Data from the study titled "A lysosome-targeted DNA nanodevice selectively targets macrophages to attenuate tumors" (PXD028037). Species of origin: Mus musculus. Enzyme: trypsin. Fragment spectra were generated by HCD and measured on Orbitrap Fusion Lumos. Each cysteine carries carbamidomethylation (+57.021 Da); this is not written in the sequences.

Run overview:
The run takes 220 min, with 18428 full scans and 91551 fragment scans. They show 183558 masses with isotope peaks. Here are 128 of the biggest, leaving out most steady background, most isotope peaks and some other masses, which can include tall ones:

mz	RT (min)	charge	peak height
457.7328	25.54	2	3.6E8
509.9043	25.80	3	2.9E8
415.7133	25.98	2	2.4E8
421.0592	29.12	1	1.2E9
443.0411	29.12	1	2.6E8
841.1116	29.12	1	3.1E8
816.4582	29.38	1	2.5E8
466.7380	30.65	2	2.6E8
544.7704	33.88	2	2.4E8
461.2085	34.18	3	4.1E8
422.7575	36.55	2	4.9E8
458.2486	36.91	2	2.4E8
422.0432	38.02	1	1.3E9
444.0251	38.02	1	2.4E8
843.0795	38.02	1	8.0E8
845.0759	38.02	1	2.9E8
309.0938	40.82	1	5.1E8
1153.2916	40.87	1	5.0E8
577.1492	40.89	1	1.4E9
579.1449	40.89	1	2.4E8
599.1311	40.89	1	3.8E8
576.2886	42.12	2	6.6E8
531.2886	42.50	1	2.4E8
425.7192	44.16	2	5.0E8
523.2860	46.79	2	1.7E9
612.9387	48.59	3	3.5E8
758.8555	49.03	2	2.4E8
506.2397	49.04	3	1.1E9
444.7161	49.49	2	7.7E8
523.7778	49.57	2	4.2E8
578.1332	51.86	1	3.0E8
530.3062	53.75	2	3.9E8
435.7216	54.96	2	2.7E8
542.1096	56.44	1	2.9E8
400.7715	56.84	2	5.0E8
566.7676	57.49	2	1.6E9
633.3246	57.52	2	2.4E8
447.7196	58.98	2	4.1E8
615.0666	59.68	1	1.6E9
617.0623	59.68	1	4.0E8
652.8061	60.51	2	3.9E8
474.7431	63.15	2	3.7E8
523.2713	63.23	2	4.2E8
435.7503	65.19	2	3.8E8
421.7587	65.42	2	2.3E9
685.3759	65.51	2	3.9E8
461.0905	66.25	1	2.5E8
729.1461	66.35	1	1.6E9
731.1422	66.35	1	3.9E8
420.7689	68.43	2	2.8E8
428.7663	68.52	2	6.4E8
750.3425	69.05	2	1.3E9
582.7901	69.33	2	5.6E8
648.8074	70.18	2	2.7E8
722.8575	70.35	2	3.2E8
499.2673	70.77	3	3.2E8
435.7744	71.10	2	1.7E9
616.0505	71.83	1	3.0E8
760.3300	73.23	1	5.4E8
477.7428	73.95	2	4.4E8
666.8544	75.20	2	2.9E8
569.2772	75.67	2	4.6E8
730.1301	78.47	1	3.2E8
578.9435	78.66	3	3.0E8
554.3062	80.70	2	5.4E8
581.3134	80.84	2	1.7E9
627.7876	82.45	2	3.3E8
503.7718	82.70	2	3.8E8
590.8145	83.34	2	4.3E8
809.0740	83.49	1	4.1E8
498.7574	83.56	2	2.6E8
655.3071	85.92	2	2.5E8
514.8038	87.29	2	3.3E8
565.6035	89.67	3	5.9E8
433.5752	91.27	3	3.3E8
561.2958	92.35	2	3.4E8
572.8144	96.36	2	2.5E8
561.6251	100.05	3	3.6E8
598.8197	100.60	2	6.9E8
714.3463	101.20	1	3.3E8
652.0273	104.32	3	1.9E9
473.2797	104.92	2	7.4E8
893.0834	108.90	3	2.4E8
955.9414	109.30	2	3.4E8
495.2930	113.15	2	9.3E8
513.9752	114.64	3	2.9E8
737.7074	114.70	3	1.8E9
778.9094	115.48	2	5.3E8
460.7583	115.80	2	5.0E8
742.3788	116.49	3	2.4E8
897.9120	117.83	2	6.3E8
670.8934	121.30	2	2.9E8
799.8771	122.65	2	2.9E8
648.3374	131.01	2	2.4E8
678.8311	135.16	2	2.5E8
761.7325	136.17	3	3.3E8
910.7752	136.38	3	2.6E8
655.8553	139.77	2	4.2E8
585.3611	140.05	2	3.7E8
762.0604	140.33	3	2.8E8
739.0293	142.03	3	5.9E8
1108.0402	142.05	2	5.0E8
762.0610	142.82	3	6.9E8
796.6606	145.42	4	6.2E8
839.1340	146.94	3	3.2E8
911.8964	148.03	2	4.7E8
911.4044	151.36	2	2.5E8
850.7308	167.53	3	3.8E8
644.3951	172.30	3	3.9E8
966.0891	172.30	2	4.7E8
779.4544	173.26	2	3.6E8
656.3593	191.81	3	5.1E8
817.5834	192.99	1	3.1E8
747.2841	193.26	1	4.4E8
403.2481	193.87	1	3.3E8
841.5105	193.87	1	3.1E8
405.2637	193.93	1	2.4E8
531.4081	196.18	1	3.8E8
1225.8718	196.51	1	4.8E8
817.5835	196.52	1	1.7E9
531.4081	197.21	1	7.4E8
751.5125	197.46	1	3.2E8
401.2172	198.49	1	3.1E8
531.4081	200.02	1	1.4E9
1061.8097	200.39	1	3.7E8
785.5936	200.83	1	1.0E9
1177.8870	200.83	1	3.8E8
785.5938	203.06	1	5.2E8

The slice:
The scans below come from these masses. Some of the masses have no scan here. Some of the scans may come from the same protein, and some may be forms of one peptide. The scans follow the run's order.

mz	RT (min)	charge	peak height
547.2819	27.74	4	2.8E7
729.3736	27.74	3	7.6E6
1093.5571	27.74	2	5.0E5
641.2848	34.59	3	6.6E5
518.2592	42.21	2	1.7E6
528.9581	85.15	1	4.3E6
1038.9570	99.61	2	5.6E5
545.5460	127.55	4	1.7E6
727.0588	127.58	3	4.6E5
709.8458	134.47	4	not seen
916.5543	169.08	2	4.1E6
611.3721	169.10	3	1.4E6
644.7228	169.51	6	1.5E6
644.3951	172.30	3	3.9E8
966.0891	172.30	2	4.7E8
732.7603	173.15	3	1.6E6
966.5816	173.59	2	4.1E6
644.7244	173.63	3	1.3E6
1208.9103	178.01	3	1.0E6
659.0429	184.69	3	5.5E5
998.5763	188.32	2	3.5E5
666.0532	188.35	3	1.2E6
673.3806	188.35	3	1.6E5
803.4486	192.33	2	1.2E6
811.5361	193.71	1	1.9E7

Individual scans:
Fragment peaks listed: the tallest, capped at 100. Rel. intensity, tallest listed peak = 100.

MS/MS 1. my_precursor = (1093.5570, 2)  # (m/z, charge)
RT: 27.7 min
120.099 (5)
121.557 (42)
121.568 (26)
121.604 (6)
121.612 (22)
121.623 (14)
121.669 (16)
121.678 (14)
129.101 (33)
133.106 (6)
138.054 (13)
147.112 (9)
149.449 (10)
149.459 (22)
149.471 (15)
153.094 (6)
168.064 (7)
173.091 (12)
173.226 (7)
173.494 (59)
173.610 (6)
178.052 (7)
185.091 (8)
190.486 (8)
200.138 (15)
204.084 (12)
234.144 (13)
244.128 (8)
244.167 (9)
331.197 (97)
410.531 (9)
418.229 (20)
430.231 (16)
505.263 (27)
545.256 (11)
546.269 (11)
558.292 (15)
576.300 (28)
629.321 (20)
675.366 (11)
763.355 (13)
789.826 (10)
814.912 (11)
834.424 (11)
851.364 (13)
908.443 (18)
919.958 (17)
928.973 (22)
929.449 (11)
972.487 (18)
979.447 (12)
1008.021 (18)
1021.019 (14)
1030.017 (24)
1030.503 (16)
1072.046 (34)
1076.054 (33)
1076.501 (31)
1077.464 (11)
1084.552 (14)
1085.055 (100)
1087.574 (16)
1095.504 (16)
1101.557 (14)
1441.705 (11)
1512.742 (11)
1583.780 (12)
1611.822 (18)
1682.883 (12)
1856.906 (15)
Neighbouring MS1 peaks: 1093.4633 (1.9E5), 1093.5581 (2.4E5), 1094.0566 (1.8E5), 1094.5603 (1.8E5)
Peak annotations:
129.101 y1-H2O+
147.112 y1+
173.091 b2+
234.144 y2+
244.128 b3+
331.197 y3+
418.229 y4+
505.263 y5+
558.292 b6+
576.300 y6+
629.321 b7+
675.366 y7+
814.912 y17++
919.958 b20-NH3++
929.449 y10-NH3+
1084.552 p-H2O++
1085.055 p-NH3++
Candidate sequences:
- TAAKGEATAERPGEAAVASSPSK (confidence 99%)

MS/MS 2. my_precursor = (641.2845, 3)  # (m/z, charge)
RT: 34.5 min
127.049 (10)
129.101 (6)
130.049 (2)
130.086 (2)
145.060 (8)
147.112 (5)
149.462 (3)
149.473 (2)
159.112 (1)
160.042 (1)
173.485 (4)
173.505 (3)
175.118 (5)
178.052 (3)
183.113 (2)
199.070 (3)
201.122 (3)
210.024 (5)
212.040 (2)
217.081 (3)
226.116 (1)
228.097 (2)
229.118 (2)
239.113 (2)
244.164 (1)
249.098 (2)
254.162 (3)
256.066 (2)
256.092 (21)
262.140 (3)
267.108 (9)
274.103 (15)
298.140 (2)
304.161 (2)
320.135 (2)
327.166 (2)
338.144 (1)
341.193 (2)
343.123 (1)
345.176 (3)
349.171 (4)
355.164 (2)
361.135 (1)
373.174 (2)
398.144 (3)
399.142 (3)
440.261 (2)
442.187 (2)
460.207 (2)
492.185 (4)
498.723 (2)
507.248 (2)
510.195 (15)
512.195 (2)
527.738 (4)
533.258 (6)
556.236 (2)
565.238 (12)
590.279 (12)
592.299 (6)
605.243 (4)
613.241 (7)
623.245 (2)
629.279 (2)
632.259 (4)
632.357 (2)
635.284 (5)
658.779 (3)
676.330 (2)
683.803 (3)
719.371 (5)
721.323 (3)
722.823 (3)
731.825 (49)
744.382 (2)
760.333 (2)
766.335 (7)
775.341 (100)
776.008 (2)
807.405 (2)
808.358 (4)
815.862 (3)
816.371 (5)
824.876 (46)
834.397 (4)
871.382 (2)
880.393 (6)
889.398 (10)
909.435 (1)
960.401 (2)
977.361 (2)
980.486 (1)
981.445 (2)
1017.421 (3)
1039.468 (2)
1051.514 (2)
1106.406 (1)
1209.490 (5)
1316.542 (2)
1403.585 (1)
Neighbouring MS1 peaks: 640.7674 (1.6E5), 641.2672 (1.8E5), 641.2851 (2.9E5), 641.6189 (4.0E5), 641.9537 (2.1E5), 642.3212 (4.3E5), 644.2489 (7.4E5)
Peak annotations:
127.049 b2-H2O+
129.101 y1-H2O+
130.086 y1-NH3+
145.060 b2+
147.112 y1+
199.070 internal SE-H2O
201.122 internal EV-CO
217.081 internal SE
229.118 internal EV
254.162 internal PR
256.092 b3-H2O+
262.140 y2+
274.103 b3+
341.193 internal SPR
345.176 a4+
349.171 y3+
355.164 b4-H2O+
373.174 b4+
440.261 internal VSPR
442.187 b5-H2O+
460.207 b5+
533.258 y5+
590.279 y6+
605.243 y12++
635.284 p-H2O+++
721.323 y7+
722.823 y14-H2O++
731.825 y14++
766.335 y15-H2O++
775.341 y15++
808.358 y8+
815.862 y16-H2O++
816.371 y16-NH3++
824.876 y16++
880.393 y17-H2O++
889.398 y17++
1209.490 y12+
Candidate sequences:
- GSEVSPRPGSCSMGPSSDK (confidence 99%)

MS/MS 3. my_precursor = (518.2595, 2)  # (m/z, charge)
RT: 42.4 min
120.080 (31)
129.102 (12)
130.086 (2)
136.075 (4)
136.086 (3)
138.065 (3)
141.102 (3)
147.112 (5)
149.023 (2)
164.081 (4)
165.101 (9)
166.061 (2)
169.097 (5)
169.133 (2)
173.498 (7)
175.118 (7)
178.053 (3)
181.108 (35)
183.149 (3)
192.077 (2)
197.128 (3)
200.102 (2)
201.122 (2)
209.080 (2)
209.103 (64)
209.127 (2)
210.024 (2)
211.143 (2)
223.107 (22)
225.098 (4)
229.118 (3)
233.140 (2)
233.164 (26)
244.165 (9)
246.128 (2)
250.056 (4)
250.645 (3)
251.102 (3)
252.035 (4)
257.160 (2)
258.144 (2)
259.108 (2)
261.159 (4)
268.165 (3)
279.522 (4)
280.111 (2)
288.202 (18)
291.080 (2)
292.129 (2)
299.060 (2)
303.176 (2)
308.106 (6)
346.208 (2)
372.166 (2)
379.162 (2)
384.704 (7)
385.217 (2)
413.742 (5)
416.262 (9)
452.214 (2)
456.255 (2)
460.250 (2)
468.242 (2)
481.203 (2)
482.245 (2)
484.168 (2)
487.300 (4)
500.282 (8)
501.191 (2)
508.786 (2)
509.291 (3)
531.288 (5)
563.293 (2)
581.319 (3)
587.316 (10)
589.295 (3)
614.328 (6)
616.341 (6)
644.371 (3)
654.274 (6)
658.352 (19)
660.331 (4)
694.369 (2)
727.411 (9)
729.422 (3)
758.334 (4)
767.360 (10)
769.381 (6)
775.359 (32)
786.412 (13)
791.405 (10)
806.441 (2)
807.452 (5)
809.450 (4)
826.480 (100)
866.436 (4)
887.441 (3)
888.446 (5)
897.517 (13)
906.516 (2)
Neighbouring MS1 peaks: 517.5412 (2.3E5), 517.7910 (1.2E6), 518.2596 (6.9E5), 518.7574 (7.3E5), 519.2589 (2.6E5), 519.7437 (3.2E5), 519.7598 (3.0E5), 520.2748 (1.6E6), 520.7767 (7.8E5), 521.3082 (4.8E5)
Peak annotations:
120.080 imm(F)
129.102 y1-H2O+
130.086 y1-NH3+
147.112 y1+
233.164 a2+
261.159 b2+
589.295 y5+
660.331 y6+
758.334 b7-NH3+
775.359 b7+
888.446 y8+
Candidate sequences:
- FLDAQAENK (confidence 85%)
- other (confidence 15%)

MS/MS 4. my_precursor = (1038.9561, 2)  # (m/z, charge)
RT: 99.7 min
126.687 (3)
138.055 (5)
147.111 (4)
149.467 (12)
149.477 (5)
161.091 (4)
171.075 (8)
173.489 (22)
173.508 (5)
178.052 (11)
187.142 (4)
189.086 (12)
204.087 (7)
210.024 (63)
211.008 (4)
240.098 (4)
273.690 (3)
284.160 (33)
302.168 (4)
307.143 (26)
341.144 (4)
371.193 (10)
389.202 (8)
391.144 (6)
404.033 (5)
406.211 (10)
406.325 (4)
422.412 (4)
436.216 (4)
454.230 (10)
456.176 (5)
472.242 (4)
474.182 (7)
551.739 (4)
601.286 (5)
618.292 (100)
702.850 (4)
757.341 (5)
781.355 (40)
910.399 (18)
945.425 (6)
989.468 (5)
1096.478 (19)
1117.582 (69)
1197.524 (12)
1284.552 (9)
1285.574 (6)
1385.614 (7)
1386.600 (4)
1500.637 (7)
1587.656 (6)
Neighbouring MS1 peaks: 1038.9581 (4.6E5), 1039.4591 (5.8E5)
Peak annotations:
147.111 y1+
161.091 a2+
171.075 b2-H2O+
189.086 b2+
284.160 b3-H2O+
302.168 b3+
307.143 y2+
371.193 b4-H2O+
389.202 b4+
391.144 internal STSD
406.211 y3+
472.242 b5-H2O+
618.292 y5+
781.355 y6+
910.399 y7+
1096.478 y8+
1197.524 y9+
1284.552 y10+
1385.614 y11+
1500.637 y12+
1587.656 y13+
Candidate sequences:
- STISTSDTSTWEYPDVCK (confidence 99%)

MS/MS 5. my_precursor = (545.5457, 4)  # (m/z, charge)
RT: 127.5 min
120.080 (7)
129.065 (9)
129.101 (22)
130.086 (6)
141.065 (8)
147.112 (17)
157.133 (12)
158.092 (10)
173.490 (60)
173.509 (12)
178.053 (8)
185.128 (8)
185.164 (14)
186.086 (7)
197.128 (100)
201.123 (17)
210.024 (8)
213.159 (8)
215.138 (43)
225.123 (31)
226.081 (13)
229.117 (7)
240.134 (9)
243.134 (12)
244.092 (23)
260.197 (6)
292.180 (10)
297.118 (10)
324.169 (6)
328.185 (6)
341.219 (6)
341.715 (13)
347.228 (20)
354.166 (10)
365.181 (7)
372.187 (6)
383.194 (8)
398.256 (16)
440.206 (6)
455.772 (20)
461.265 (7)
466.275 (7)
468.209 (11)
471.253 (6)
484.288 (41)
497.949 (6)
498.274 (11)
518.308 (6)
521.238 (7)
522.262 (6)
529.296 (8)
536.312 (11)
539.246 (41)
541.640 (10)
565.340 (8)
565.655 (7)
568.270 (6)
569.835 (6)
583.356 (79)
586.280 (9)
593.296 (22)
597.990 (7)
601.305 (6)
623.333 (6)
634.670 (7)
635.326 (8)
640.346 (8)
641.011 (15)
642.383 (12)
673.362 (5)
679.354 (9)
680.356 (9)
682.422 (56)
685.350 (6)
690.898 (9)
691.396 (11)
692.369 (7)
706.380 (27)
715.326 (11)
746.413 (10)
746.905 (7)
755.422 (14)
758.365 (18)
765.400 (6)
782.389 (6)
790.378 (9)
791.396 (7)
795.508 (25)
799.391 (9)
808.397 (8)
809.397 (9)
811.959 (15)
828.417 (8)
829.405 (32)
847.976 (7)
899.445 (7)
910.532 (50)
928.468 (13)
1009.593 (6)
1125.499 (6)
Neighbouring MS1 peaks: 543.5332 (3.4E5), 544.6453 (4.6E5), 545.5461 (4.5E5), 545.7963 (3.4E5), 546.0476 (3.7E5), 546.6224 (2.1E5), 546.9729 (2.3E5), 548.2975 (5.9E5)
Peak annotations:
129.101 y1-H2O+
130.086 y1-NH3+
147.112 y1+
157.133 internal AL-CO
158.092 internal NA-CO
185.128 internal AL
185.164 internal LV-CO
186.086 internal NA
201.123 internal SL
213.159 internal LV
215.138 a2+
225.123 b2-H2O+
226.081 internal EN-H2O
229.117 internal EV
243.134 b2+
244.092 internal EN
260.197 y2+
292.180 y5++
324.169 internal VHS
328.185 internal VDL
341.715 y6++
347.228 y3+
354.166 b3-H2O+
372.187 internal EKN
398.256 y7++
455.772 y8++
466.275 y4-H2O+
468.209 b4-H2O+
471.253 internal KNEV
484.288 y4+
539.246 b5-H2O+
541.640 y14+++
565.340 y5-H2O+
569.835 y10++
583.356 y5+
635.326 b11++
682.422 y6+
690.898 y12++
691.396 y12++ isotope
746.413 y13-H2O++
746.905 y13-NH3++
755.422 y13++
795.508 y7+
799.391 b7+
811.959 y14++
910.532 y8+
1009.593 y9+
Candidate sequences:
- ELENALEKNEVDLVVHSLK (confidence 99%)

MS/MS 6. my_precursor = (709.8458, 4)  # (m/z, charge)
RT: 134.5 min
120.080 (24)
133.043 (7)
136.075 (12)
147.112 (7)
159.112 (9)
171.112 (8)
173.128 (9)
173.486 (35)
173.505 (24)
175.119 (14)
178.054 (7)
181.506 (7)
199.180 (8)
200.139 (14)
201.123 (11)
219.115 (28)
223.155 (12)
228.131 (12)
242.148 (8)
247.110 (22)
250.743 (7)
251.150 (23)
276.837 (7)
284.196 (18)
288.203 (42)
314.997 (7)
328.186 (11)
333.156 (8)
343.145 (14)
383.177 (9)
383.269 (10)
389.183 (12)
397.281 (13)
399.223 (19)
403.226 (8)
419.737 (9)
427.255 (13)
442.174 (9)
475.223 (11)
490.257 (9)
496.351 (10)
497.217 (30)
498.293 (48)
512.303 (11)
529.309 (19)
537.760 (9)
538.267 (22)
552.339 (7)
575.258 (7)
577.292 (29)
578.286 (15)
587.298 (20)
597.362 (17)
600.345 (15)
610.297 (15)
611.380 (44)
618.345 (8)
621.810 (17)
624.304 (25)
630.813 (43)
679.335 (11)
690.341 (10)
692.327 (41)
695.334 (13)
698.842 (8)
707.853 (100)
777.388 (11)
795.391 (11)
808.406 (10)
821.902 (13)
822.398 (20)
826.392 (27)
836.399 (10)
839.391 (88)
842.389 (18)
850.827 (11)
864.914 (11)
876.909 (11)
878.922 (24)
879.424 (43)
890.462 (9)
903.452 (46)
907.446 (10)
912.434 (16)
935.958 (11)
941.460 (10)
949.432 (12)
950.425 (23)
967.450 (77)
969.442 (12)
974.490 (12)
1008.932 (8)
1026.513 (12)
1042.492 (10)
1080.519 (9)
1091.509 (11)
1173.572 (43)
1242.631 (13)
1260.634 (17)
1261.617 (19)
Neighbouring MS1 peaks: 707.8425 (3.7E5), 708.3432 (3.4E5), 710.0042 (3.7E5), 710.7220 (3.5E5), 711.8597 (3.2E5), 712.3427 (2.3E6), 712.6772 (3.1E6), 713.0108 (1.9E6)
Peak annotations:
120.080 imm(F)
173.128 internal LS-CO
175.119 y1+
201.123 internal LS
223.155 a2+
242.148 internal IQ
251.150 b2+
288.203 y2+
343.145 internal PMN
383.177 internal PGPM
403.226 y3+
475.223 y8-H2O++
490.257 y4+
497.217 internal PGPMN
537.760 b9++
577.292 y5+
578.286 b10-H2O++
587.298 b10++
610.297 internal PGPMNI
621.810 b11-H2O++
630.813 b11++
679.335 b12++
692.327 y6+
698.842 b13-H2O++
707.853 b13++
808.406 b7+
821.902 b15++
822.398 b15++ isotope
839.391 y7+
878.922 b16++
879.424 b16++ isotope
949.432 y8-H2O+
950.425 y8-NH3+
967.450 y8+
1080.519 y9+
1173.572 b10+
1242.631 b11-H2O+
1260.634 b11+
Candidate sequences:
- HLLSEVEHEVSPGPMNIQFDSSDLR (confidence 99%)

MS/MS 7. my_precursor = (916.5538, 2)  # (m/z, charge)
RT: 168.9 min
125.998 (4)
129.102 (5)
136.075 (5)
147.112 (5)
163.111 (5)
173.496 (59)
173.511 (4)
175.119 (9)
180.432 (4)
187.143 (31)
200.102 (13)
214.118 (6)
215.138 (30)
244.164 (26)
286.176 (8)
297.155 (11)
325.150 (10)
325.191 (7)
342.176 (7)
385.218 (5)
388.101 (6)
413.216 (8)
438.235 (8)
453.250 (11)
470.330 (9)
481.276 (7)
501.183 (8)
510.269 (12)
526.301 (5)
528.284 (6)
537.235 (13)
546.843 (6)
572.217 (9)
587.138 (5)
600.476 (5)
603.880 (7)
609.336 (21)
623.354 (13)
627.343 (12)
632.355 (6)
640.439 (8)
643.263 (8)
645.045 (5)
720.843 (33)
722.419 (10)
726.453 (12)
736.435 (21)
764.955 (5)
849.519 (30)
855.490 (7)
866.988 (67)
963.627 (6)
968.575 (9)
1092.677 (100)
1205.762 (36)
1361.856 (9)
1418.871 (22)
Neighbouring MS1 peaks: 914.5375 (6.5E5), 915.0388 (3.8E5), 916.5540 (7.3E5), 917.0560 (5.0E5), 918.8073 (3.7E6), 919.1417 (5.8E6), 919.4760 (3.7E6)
Peak annotations:
129.102 y1-H2O+
147.112 y1+
187.143 a2+
200.102 internal AQ
214.118 internal GGV
215.138 b2+
244.164 y2+
286.176 b3+
342.176 internal QGGV
453.250 b5-H2O+
470.330 y4+
510.269 b6-H2O+
528.284 b6+
546.843 y10++
609.336 b7-H2O+
623.354 internal PNIQAV
627.343 b7+
640.439 y6+
722.419 b8-H2O+
1092.677 y10+
1205.762 y11+
1361.856 y13+
1418.871 y14+
Candidate sequences:
- TIAQGGVLPNIQAVLLPK (confidence 99%)

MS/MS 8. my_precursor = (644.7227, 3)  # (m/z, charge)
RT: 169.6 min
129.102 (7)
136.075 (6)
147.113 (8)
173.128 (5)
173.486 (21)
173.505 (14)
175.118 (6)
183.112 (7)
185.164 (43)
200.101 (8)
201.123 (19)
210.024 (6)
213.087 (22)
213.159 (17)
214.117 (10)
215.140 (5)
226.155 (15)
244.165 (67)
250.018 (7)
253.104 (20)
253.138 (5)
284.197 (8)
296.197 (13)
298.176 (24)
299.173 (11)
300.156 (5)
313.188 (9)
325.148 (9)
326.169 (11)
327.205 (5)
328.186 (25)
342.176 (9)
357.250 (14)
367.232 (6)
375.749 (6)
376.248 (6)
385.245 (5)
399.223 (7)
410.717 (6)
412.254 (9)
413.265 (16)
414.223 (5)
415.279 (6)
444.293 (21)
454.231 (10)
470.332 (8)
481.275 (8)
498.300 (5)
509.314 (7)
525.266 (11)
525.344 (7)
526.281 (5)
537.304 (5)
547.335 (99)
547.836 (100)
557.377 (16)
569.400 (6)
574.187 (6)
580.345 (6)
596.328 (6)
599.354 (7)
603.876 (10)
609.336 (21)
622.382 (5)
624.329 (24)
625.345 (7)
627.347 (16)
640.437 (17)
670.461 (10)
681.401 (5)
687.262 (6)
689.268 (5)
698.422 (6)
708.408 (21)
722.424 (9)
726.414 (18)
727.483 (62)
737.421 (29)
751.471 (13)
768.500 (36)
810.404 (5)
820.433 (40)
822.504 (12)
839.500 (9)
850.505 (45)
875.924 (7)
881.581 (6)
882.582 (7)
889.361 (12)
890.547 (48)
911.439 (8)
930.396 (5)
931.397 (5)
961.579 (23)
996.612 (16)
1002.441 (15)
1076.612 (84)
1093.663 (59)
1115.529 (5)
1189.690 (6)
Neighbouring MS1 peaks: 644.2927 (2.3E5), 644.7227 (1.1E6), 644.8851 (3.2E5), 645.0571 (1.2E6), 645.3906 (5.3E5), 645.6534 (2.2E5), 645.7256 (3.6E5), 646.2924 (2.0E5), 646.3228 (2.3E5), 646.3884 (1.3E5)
Against scan 7, the neutral mass is about 100.05 Da heavier. The peaks in common include scan 7's y1+, y2+, y4+ and y6+.
Peak annotations:
129.102 y1-H2O+
147.113 y1+
173.128 a2+
183.112 b2-H2O+
201.123 b2+
214.117 internal GGV
226.155 y2-H2O+
244.165 y2+
284.197 internal AVL
296.197 b3-H2O+
299.173 internal QAV
313.188 internal IAQ
326.169 internal LPN[+0.9840]
327.205 internal GGVL
342.176 internal QGGV
357.250 y3+
367.232 b4-H2O+
385.245 b4+
412.254 internal IQAV
454.231 internal PN[+0.9840]IQ
470.332 y4+
525.266 internal PN[+0.9840]IQA
547.335 y10++
547.836 y10++ isotope
569.400 y5+
599.354 a7+
603.876 y11++
609.336 b7-H2O+
627.347 b7+
640.437 y6+
698.422 a8+
708.408 b8-H2O+
726.414 b8+
751.471 y7-NH3+
768.500 y7+
839.500 b9+
881.581 y8+
996.612 y9+
1093.663 y10+
Candidate sequences:
- VTIAQGGVLPN[+0.9840]IQAVLLPK (confidence 99%)

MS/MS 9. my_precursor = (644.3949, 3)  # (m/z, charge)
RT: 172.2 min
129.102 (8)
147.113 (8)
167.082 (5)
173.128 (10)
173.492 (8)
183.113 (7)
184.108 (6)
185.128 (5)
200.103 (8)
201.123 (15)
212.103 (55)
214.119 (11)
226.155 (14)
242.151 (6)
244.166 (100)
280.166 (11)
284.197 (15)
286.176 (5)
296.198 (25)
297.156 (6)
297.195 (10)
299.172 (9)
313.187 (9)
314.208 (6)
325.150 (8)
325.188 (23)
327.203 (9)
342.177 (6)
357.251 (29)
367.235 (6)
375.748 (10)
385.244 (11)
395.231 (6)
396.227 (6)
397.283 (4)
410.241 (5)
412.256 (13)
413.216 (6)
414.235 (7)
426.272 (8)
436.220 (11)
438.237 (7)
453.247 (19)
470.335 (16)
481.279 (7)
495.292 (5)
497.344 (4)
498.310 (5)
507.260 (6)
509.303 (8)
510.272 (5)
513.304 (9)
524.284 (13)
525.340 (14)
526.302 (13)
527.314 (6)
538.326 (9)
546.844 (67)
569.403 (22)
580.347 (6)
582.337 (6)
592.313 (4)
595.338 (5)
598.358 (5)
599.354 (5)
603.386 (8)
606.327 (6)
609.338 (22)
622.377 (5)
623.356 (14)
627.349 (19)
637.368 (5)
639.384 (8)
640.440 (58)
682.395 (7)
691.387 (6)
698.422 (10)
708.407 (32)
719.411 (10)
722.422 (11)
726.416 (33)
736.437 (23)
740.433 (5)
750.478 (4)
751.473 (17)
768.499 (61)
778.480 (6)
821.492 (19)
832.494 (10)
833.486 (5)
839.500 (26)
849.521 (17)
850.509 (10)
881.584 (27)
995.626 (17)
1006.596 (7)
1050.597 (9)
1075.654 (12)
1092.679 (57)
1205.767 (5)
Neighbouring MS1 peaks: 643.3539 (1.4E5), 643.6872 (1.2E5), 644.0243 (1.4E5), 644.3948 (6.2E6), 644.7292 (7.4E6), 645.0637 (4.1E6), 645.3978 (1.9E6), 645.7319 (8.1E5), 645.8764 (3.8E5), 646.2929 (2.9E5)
Against scan 8, the neutral mass is about 0.98 Da lighter. The peaks in common include that scan's y1+, y2+, y3+, y4+, y5+, y6+, y7+ and y8+. Shifted by that mass, divided by the ion's charge: scan 8's y9+ to 995.626, y10+ to 1092.679, y10++ to 546.844, y11++ to 603.386.
Peak annotations:
129.102 y1-H2O+
147.113 y1+
173.128 a2+
183.113 b2-H2O+
184.108 internal PN-CO
185.128 internal IA
200.103 internal AQ
201.123 b2+
212.103 internal PN
214.119 internal GGV
226.155 y2-H2O+
242.151 internal IQ
244.166 y2+
284.197 internal AVL
286.176 internal TIA
296.198 b3-H2O+
299.172 internal QAV
313.187 internal IAQ
314.208 b3+
325.188 internal LPN
327.203 internal GGVL
342.177 internal QGGV
357.251 y3+
367.235 b4-H2O+
385.244 b4+
397.283 internal AVLL
412.256 internal IQAV
414.235 internal TIAQ
453.247 internal PNIQ
470.335 y4+
495.292 b5-H2O+
513.304 b5+
524.284 internal PNIQA
538.326 y10-NH3++
546.844 y10++
569.403 y5+
599.354 a7+
603.386 y11++
609.338 b7-H2O+
623.356 internal PNIQAV
627.349 b7+
640.440 y6+
698.422 a8+
708.407 b8-H2O+
726.416 b8+
751.473 y7-NH3+
768.499 y7+
821.492 b9-H2O+
839.500 b9+
881.584 y8+
995.626 y9+
1050.597 b11+
1075.654 y10-NH3+
1092.679 y10+
1205.767 y11+
Candidate sequences:
- VTIAQGGVLPNIQAVLLPK (confidence 99%)

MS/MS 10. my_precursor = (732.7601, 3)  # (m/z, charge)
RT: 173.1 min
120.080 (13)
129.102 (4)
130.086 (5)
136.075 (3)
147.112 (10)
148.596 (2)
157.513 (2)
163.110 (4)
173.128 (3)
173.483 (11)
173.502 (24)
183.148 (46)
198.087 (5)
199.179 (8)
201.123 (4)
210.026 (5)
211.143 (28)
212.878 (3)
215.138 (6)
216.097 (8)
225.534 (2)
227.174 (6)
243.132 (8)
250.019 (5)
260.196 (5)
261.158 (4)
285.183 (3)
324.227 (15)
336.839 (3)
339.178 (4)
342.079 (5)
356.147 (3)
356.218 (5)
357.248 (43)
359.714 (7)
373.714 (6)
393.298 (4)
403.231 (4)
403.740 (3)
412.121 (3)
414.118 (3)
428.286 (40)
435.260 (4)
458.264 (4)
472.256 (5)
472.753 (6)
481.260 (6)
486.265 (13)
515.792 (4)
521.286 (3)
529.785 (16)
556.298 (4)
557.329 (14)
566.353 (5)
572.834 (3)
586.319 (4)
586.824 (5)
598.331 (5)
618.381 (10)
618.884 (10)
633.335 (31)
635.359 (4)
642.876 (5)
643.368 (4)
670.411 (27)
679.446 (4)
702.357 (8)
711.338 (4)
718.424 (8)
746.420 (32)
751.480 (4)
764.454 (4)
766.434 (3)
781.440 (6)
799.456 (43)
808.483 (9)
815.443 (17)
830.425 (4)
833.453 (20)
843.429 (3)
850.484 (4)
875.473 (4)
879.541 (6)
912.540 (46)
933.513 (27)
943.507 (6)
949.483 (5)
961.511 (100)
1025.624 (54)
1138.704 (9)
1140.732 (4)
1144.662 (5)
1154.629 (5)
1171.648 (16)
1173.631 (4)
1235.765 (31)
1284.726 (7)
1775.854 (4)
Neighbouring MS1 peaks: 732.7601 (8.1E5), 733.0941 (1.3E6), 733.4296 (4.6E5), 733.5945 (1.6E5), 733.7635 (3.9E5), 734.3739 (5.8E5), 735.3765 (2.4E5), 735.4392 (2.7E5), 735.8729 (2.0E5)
Peak annotations:
120.080 imm(F)
129.102 y1-H2O+
130.086 y1-NH3+
147.112 y1+
173.128 internal LS-CO
183.148 internal PI-CO
198.087 internal SQ-H2O
199.179 internal IL-CO
201.123 internal LS
211.143 internal PI
215.138 internal EI-CO
216.097 internal SQ
227.174 internal IL
243.132 internal EI
260.196 y2+
261.158 internal IF
324.227 internal PIL
356.218 internal LLE
357.248 y3+
373.714 b6++
428.286 y4+
472.256 b8-H2O++
481.260 b8++
486.265 b4+
529.785 b9++
557.329 y5+
566.353 internal PILLE
586.319 b10++
586.824 b10++ isotope
618.381 y11++
618.884 y11++ isotope
633.335 b5+
642.876 b11++
670.411 y6+
718.424 a6+
746.420 b6+
781.440 y7-H2O+
799.456 y7+
815.443 b7-H2O+
833.453 b7+
912.540 y8+
933.513 a8+
943.507 b8-H2O+
961.511 b8+
1025.624 y9+
1138.704 y10+
1154.629 b10-NH3+
1171.648 b10+
1235.765 y11+
1284.726 b11+
Candidate sequences:
- SREIFLSQPILLELEAPLK (confidence 99%)

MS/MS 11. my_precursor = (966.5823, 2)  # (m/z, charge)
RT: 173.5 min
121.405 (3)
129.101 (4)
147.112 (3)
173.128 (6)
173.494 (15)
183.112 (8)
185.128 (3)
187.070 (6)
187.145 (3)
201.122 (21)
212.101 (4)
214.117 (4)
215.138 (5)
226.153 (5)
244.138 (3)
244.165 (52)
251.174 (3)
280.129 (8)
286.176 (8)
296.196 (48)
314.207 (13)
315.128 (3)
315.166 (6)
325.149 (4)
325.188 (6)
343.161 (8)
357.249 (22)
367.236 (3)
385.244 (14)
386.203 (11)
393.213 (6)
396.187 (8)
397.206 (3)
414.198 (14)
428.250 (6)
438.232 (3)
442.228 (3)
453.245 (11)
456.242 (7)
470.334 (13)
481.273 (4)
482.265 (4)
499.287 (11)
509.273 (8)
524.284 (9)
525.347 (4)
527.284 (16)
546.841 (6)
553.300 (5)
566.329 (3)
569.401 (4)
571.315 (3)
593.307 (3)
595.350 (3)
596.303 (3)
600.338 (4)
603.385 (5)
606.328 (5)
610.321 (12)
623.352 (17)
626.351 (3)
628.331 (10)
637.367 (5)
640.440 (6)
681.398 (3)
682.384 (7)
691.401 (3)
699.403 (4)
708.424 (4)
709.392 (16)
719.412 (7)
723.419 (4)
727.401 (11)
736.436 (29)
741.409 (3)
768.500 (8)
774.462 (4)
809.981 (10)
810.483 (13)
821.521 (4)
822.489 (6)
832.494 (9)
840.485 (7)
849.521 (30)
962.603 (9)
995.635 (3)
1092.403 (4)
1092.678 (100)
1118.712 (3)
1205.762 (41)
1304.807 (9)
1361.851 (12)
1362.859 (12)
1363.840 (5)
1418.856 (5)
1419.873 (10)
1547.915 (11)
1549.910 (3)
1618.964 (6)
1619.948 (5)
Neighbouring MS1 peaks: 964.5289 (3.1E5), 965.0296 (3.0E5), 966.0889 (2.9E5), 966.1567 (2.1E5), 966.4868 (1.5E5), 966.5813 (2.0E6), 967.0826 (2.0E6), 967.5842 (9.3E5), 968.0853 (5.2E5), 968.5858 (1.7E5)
Same neutral mass as scan 8, in a different charge state, but 4 min later. A modification may sit on another residue here, which would move the fragments between the two sites. Recurring here: scan 8's b4+, y1+, y2+, y3+, y4+, y5+, y6+ and y7+.
Peak annotations:
129.101 y1-H2O+
147.112 y1+
173.128 a2+
183.112 b2-H2O+
185.128 internal IA
187.070 internal Q[+0.9840]G
187.145 internal TI-CO
201.122 b2+
212.101 internal PN
214.117 internal GGV
215.138 internal TI
226.153 y2-H2O+
244.165 y2+
286.176 internal TIA
296.196 b3-H2O+
314.207 b3+
315.128 internal AQ[+0.9840]GG
325.188 internal LPN
343.161 internal Q[+0.9840]GGV
357.249 y3+
367.236 b4-H2O+
385.244 b4+
453.245 internal PNIQ
470.334 y4+
524.284 internal PNIQA
546.841 y10++
553.300 b6-H2O+
569.401 y5+
571.315 b6+
600.338 a7+
603.385 y11++
610.321 b7-H2O+
623.352 internal PNIQAV
628.331 b7+
640.440 y6+
699.403 a8+
709.392 b8-H2O+
727.401 b8+
768.500 y7+
774.462 y15++
809.981 y16++
810.483 y16++ isotope
840.485 b9+
995.635 y9+
1092.678 y10+
1205.762 y11+
1361.851 y13+
1362.859 y13+ isotope
1418.856 y14+
1547.915 y15+
1618.964 y16+
Candidate sequences:
- VTIAQ[+0.9840]GGVLPNIQAVLLPK (confidence 98%)

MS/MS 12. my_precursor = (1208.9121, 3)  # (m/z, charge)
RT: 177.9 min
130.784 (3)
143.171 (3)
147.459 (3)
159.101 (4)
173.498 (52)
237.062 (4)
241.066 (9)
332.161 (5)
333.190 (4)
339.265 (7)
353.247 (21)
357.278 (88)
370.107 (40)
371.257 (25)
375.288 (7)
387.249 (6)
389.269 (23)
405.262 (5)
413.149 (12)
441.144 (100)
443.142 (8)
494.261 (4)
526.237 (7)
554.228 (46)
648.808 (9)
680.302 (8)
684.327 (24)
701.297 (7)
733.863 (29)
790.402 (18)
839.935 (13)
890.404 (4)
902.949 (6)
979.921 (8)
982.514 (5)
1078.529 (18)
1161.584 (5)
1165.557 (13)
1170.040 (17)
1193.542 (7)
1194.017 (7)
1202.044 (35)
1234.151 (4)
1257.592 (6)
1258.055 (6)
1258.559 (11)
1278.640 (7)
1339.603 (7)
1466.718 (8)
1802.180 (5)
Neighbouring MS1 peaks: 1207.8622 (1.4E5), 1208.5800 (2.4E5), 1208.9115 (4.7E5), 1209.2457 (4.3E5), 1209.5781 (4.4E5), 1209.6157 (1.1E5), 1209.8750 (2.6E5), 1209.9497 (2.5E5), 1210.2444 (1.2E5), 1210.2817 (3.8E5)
Peak annotations:
684.327 b13++
733.863 b14++
1193.542 y21++
1466.718 b14+
Candidate sequences:
- ASVDGDSRHLLSEVEHEVSPGPMNIQFDSSDLR at M+1 (confidence 30%)
- other (confidence 70%)

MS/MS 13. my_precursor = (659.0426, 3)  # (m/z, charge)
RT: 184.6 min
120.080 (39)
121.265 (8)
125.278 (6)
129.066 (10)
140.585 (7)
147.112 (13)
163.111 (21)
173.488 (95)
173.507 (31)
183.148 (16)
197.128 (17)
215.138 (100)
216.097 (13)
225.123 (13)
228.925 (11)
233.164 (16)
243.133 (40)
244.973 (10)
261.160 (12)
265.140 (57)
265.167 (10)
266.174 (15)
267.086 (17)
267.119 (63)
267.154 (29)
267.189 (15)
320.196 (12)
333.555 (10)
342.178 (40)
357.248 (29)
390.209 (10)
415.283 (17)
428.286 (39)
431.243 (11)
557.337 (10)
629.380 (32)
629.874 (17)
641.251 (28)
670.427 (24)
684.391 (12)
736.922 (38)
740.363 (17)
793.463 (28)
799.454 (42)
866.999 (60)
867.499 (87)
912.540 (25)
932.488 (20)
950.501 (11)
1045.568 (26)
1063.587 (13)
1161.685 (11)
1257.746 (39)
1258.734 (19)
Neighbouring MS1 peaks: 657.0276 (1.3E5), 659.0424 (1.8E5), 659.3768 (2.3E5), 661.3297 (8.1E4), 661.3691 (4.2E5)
Peak annotations: nothing assigned
Candidate sequences: no peptide assigned

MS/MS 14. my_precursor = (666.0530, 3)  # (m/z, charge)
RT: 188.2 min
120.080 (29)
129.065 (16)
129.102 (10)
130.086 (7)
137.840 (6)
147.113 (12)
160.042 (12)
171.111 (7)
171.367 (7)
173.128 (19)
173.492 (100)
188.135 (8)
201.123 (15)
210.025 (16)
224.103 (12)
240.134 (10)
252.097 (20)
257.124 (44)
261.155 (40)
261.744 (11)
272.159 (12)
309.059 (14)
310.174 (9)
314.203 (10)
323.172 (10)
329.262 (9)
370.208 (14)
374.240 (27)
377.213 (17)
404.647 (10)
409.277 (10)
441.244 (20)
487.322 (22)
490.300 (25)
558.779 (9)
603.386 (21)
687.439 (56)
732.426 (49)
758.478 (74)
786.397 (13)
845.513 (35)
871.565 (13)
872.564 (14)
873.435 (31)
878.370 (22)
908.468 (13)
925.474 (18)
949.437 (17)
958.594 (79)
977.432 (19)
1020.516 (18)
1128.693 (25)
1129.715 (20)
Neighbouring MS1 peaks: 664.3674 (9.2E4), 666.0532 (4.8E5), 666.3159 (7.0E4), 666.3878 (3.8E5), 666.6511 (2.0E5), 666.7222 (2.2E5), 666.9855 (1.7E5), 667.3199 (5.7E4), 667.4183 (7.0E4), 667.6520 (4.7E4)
Peak annotations:
129.065 b2+
129.102 y1-H2O+
130.086 y1-NH3+
147.113 y1+
171.111 internal LG
173.128 internal IS-CO
201.123 internal IS
257.124 b3+
261.155 y2+
272.159 internal SLA
370.208 b4+
374.240 y3+
441.244 b5+
487.322 y4+
687.439 y6+
758.478 y7+
871.565 y8+
872.564 y8+ isotope
925.474 b10+
958.594 y9+
1128.693 y11+
Candidate sequences:
- GAQLAAENLGISLASLLLNK (confidence 99%)

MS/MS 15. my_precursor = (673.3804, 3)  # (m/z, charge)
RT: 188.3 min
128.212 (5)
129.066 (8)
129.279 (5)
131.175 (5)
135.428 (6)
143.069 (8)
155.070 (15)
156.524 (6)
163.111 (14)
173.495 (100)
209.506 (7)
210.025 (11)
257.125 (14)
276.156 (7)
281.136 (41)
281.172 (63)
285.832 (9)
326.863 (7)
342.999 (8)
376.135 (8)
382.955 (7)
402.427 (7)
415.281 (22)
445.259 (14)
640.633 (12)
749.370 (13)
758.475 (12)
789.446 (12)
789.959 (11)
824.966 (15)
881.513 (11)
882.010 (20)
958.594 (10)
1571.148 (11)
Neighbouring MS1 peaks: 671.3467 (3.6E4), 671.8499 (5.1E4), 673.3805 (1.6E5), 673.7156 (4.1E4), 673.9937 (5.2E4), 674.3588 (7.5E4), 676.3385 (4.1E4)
Peak annotations:
129.066 b2+
257.125 b3+
758.475 y7+
789.446 y15++
824.966 y16++
881.513 y17++
882.010 y17++ isotope
958.594 y9+
Candidate sequences:
- GAQLAAENLGISLASLLLNK with a sodium ion in place of a proton (+21.982 Da); the site is not settled (confidence 40%)
- other (confidence 60%)

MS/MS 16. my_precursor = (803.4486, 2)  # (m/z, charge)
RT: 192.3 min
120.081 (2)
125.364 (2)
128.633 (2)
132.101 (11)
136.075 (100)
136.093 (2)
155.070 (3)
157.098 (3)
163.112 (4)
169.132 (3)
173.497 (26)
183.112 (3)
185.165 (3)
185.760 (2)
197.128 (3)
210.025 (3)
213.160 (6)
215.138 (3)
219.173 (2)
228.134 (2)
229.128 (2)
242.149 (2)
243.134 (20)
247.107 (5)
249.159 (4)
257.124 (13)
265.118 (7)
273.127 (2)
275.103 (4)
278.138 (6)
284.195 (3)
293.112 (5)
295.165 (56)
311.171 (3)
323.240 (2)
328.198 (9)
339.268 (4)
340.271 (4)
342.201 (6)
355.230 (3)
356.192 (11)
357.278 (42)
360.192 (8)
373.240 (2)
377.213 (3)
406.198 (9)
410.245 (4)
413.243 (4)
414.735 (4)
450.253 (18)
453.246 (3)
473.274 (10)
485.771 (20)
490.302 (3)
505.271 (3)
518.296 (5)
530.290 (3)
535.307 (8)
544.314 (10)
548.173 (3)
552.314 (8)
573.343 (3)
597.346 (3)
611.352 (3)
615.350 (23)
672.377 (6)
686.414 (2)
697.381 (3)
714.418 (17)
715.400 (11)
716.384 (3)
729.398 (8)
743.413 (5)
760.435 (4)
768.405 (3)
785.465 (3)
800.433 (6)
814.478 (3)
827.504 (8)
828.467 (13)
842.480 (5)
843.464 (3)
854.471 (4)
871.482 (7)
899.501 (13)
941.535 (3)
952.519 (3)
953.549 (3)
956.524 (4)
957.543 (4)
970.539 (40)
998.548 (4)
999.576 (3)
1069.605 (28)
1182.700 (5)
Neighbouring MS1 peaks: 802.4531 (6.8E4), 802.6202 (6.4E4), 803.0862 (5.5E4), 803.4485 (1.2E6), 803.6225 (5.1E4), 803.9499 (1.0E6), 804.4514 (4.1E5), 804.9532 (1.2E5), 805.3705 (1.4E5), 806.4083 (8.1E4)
Peak annotations:
132.101 y1+
136.075 imm(Y)
157.098 b2+
228.134 b3+
242.149 internal AAV
257.124 internal GAGA
284.195 internal AVL
295.165 y2+
328.198 a5+
342.201 internal VLE
356.192 b5+
360.192 internal PVY
406.198 y3-H2O+
453.246 b6+
473.274 internal PVYL
544.314 internal PVYLA
552.314 b7+
615.350 internal PVYLAA
760.435 y7-H2O+
828.467 b9+
899.501 b10+
952.519 b11-H2O+
970.539 b11+
1069.605 b12+
1182.700 b13+
Candidate sequences:
- VGAGAPVYLAAVLEYL (confidence 99%)

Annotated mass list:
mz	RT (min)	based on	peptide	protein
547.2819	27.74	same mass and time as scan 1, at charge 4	TAAKGEATAERPGEAAVASSPSK	Marcks
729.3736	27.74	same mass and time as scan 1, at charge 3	TAAKGEATAERPGEAAVASSPSK	Marcks
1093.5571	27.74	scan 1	TAAKGEATAERPGEAAVASSPSK	Marcks
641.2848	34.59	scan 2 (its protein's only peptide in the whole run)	GSEVSPRPGSCSMGPSSDK	Sema4a (rests on one peptide)
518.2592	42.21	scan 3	FLDAQAENK	Plxnc1
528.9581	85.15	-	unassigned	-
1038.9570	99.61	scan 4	STISTSDTSTWEYPDVCK	Slc38a9
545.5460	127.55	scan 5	ELENALEKNEVDLVVHSLK	Hmbs
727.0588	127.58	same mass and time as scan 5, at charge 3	ELENALEKNEVDLVVHSLK	Hmbs
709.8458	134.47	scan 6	HLLSEVEHEVSPGPMNIQFDSSDLR	Slc38a9
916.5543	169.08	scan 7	TIAQGGVLPNIQAVLLPK	H2ax (or a close relative)
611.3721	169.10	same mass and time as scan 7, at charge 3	TIAQGGVLPNIQAVLLPK	H2ax (or a close relative)
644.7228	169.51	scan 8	VTIAQGGVLPN[+0.9840]IQAVLLPK	H2ax (or a close relative)
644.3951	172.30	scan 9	VTIAQGGVLPNIQAVLLPK	H2ax (or a close relative)
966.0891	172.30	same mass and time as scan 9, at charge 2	VTIAQGGVLPNIQAVLLPK	H2ax (or a close relative)
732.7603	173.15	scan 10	SREIFLSQPILLELEAPLK	Ppp1ca (or a close relative)
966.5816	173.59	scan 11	VTIAQ[+0.9840]GGVLPNIQAVLLPK	H2ax (or a close relative)
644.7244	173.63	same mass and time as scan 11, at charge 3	VTIAQ[+0.9840]GGVLPNIQAVLLPK	H2ax (or a close relative)
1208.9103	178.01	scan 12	ASVDGDSRHLLSEVEHEVSPGPMNIQFDSSDLR at M+1 (only a guess)	Slc38a9, if the peptide is right
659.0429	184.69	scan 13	unassigned	-
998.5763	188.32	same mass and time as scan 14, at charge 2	GAQLAAENLGISLASLLLNK	Hmbs
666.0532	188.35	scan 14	GAQLAAENLGISLASLLLNK	Hmbs
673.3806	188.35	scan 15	GAQLAAENLGISLASLLLNK and a sodium ion in place of a proton (+21.982 Da), position not fixed by the fragments (only a guess)	Hmbs, if the peptide is right
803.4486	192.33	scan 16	VGAGAPVYLAAVLEYL	H2ax (or a close relative)
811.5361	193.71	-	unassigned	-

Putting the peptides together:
- Scans 4 and 6: 2 peptides of Neutral amino acid transporter 9 (Slc38a9, Q8BGD6). These scans cover residues 10-34 and 172-189 of its 560 residues. Scan 12 may belong here too.
- Scans 5 and 14: 2 peptides of Porphobilinogen deaminase (Hmbs, P22907). These scans cover residues 80-98 and 326-345 of its 361 residues. Scan 15 may belong here too.
- Scans 7, 8, 9, 11 and 16: 3 peptides of Histone H2AX (H2ax, P27661). These scans cover residues 44-59 and 101-119 of its 143 residues. Each could also come from a close relative.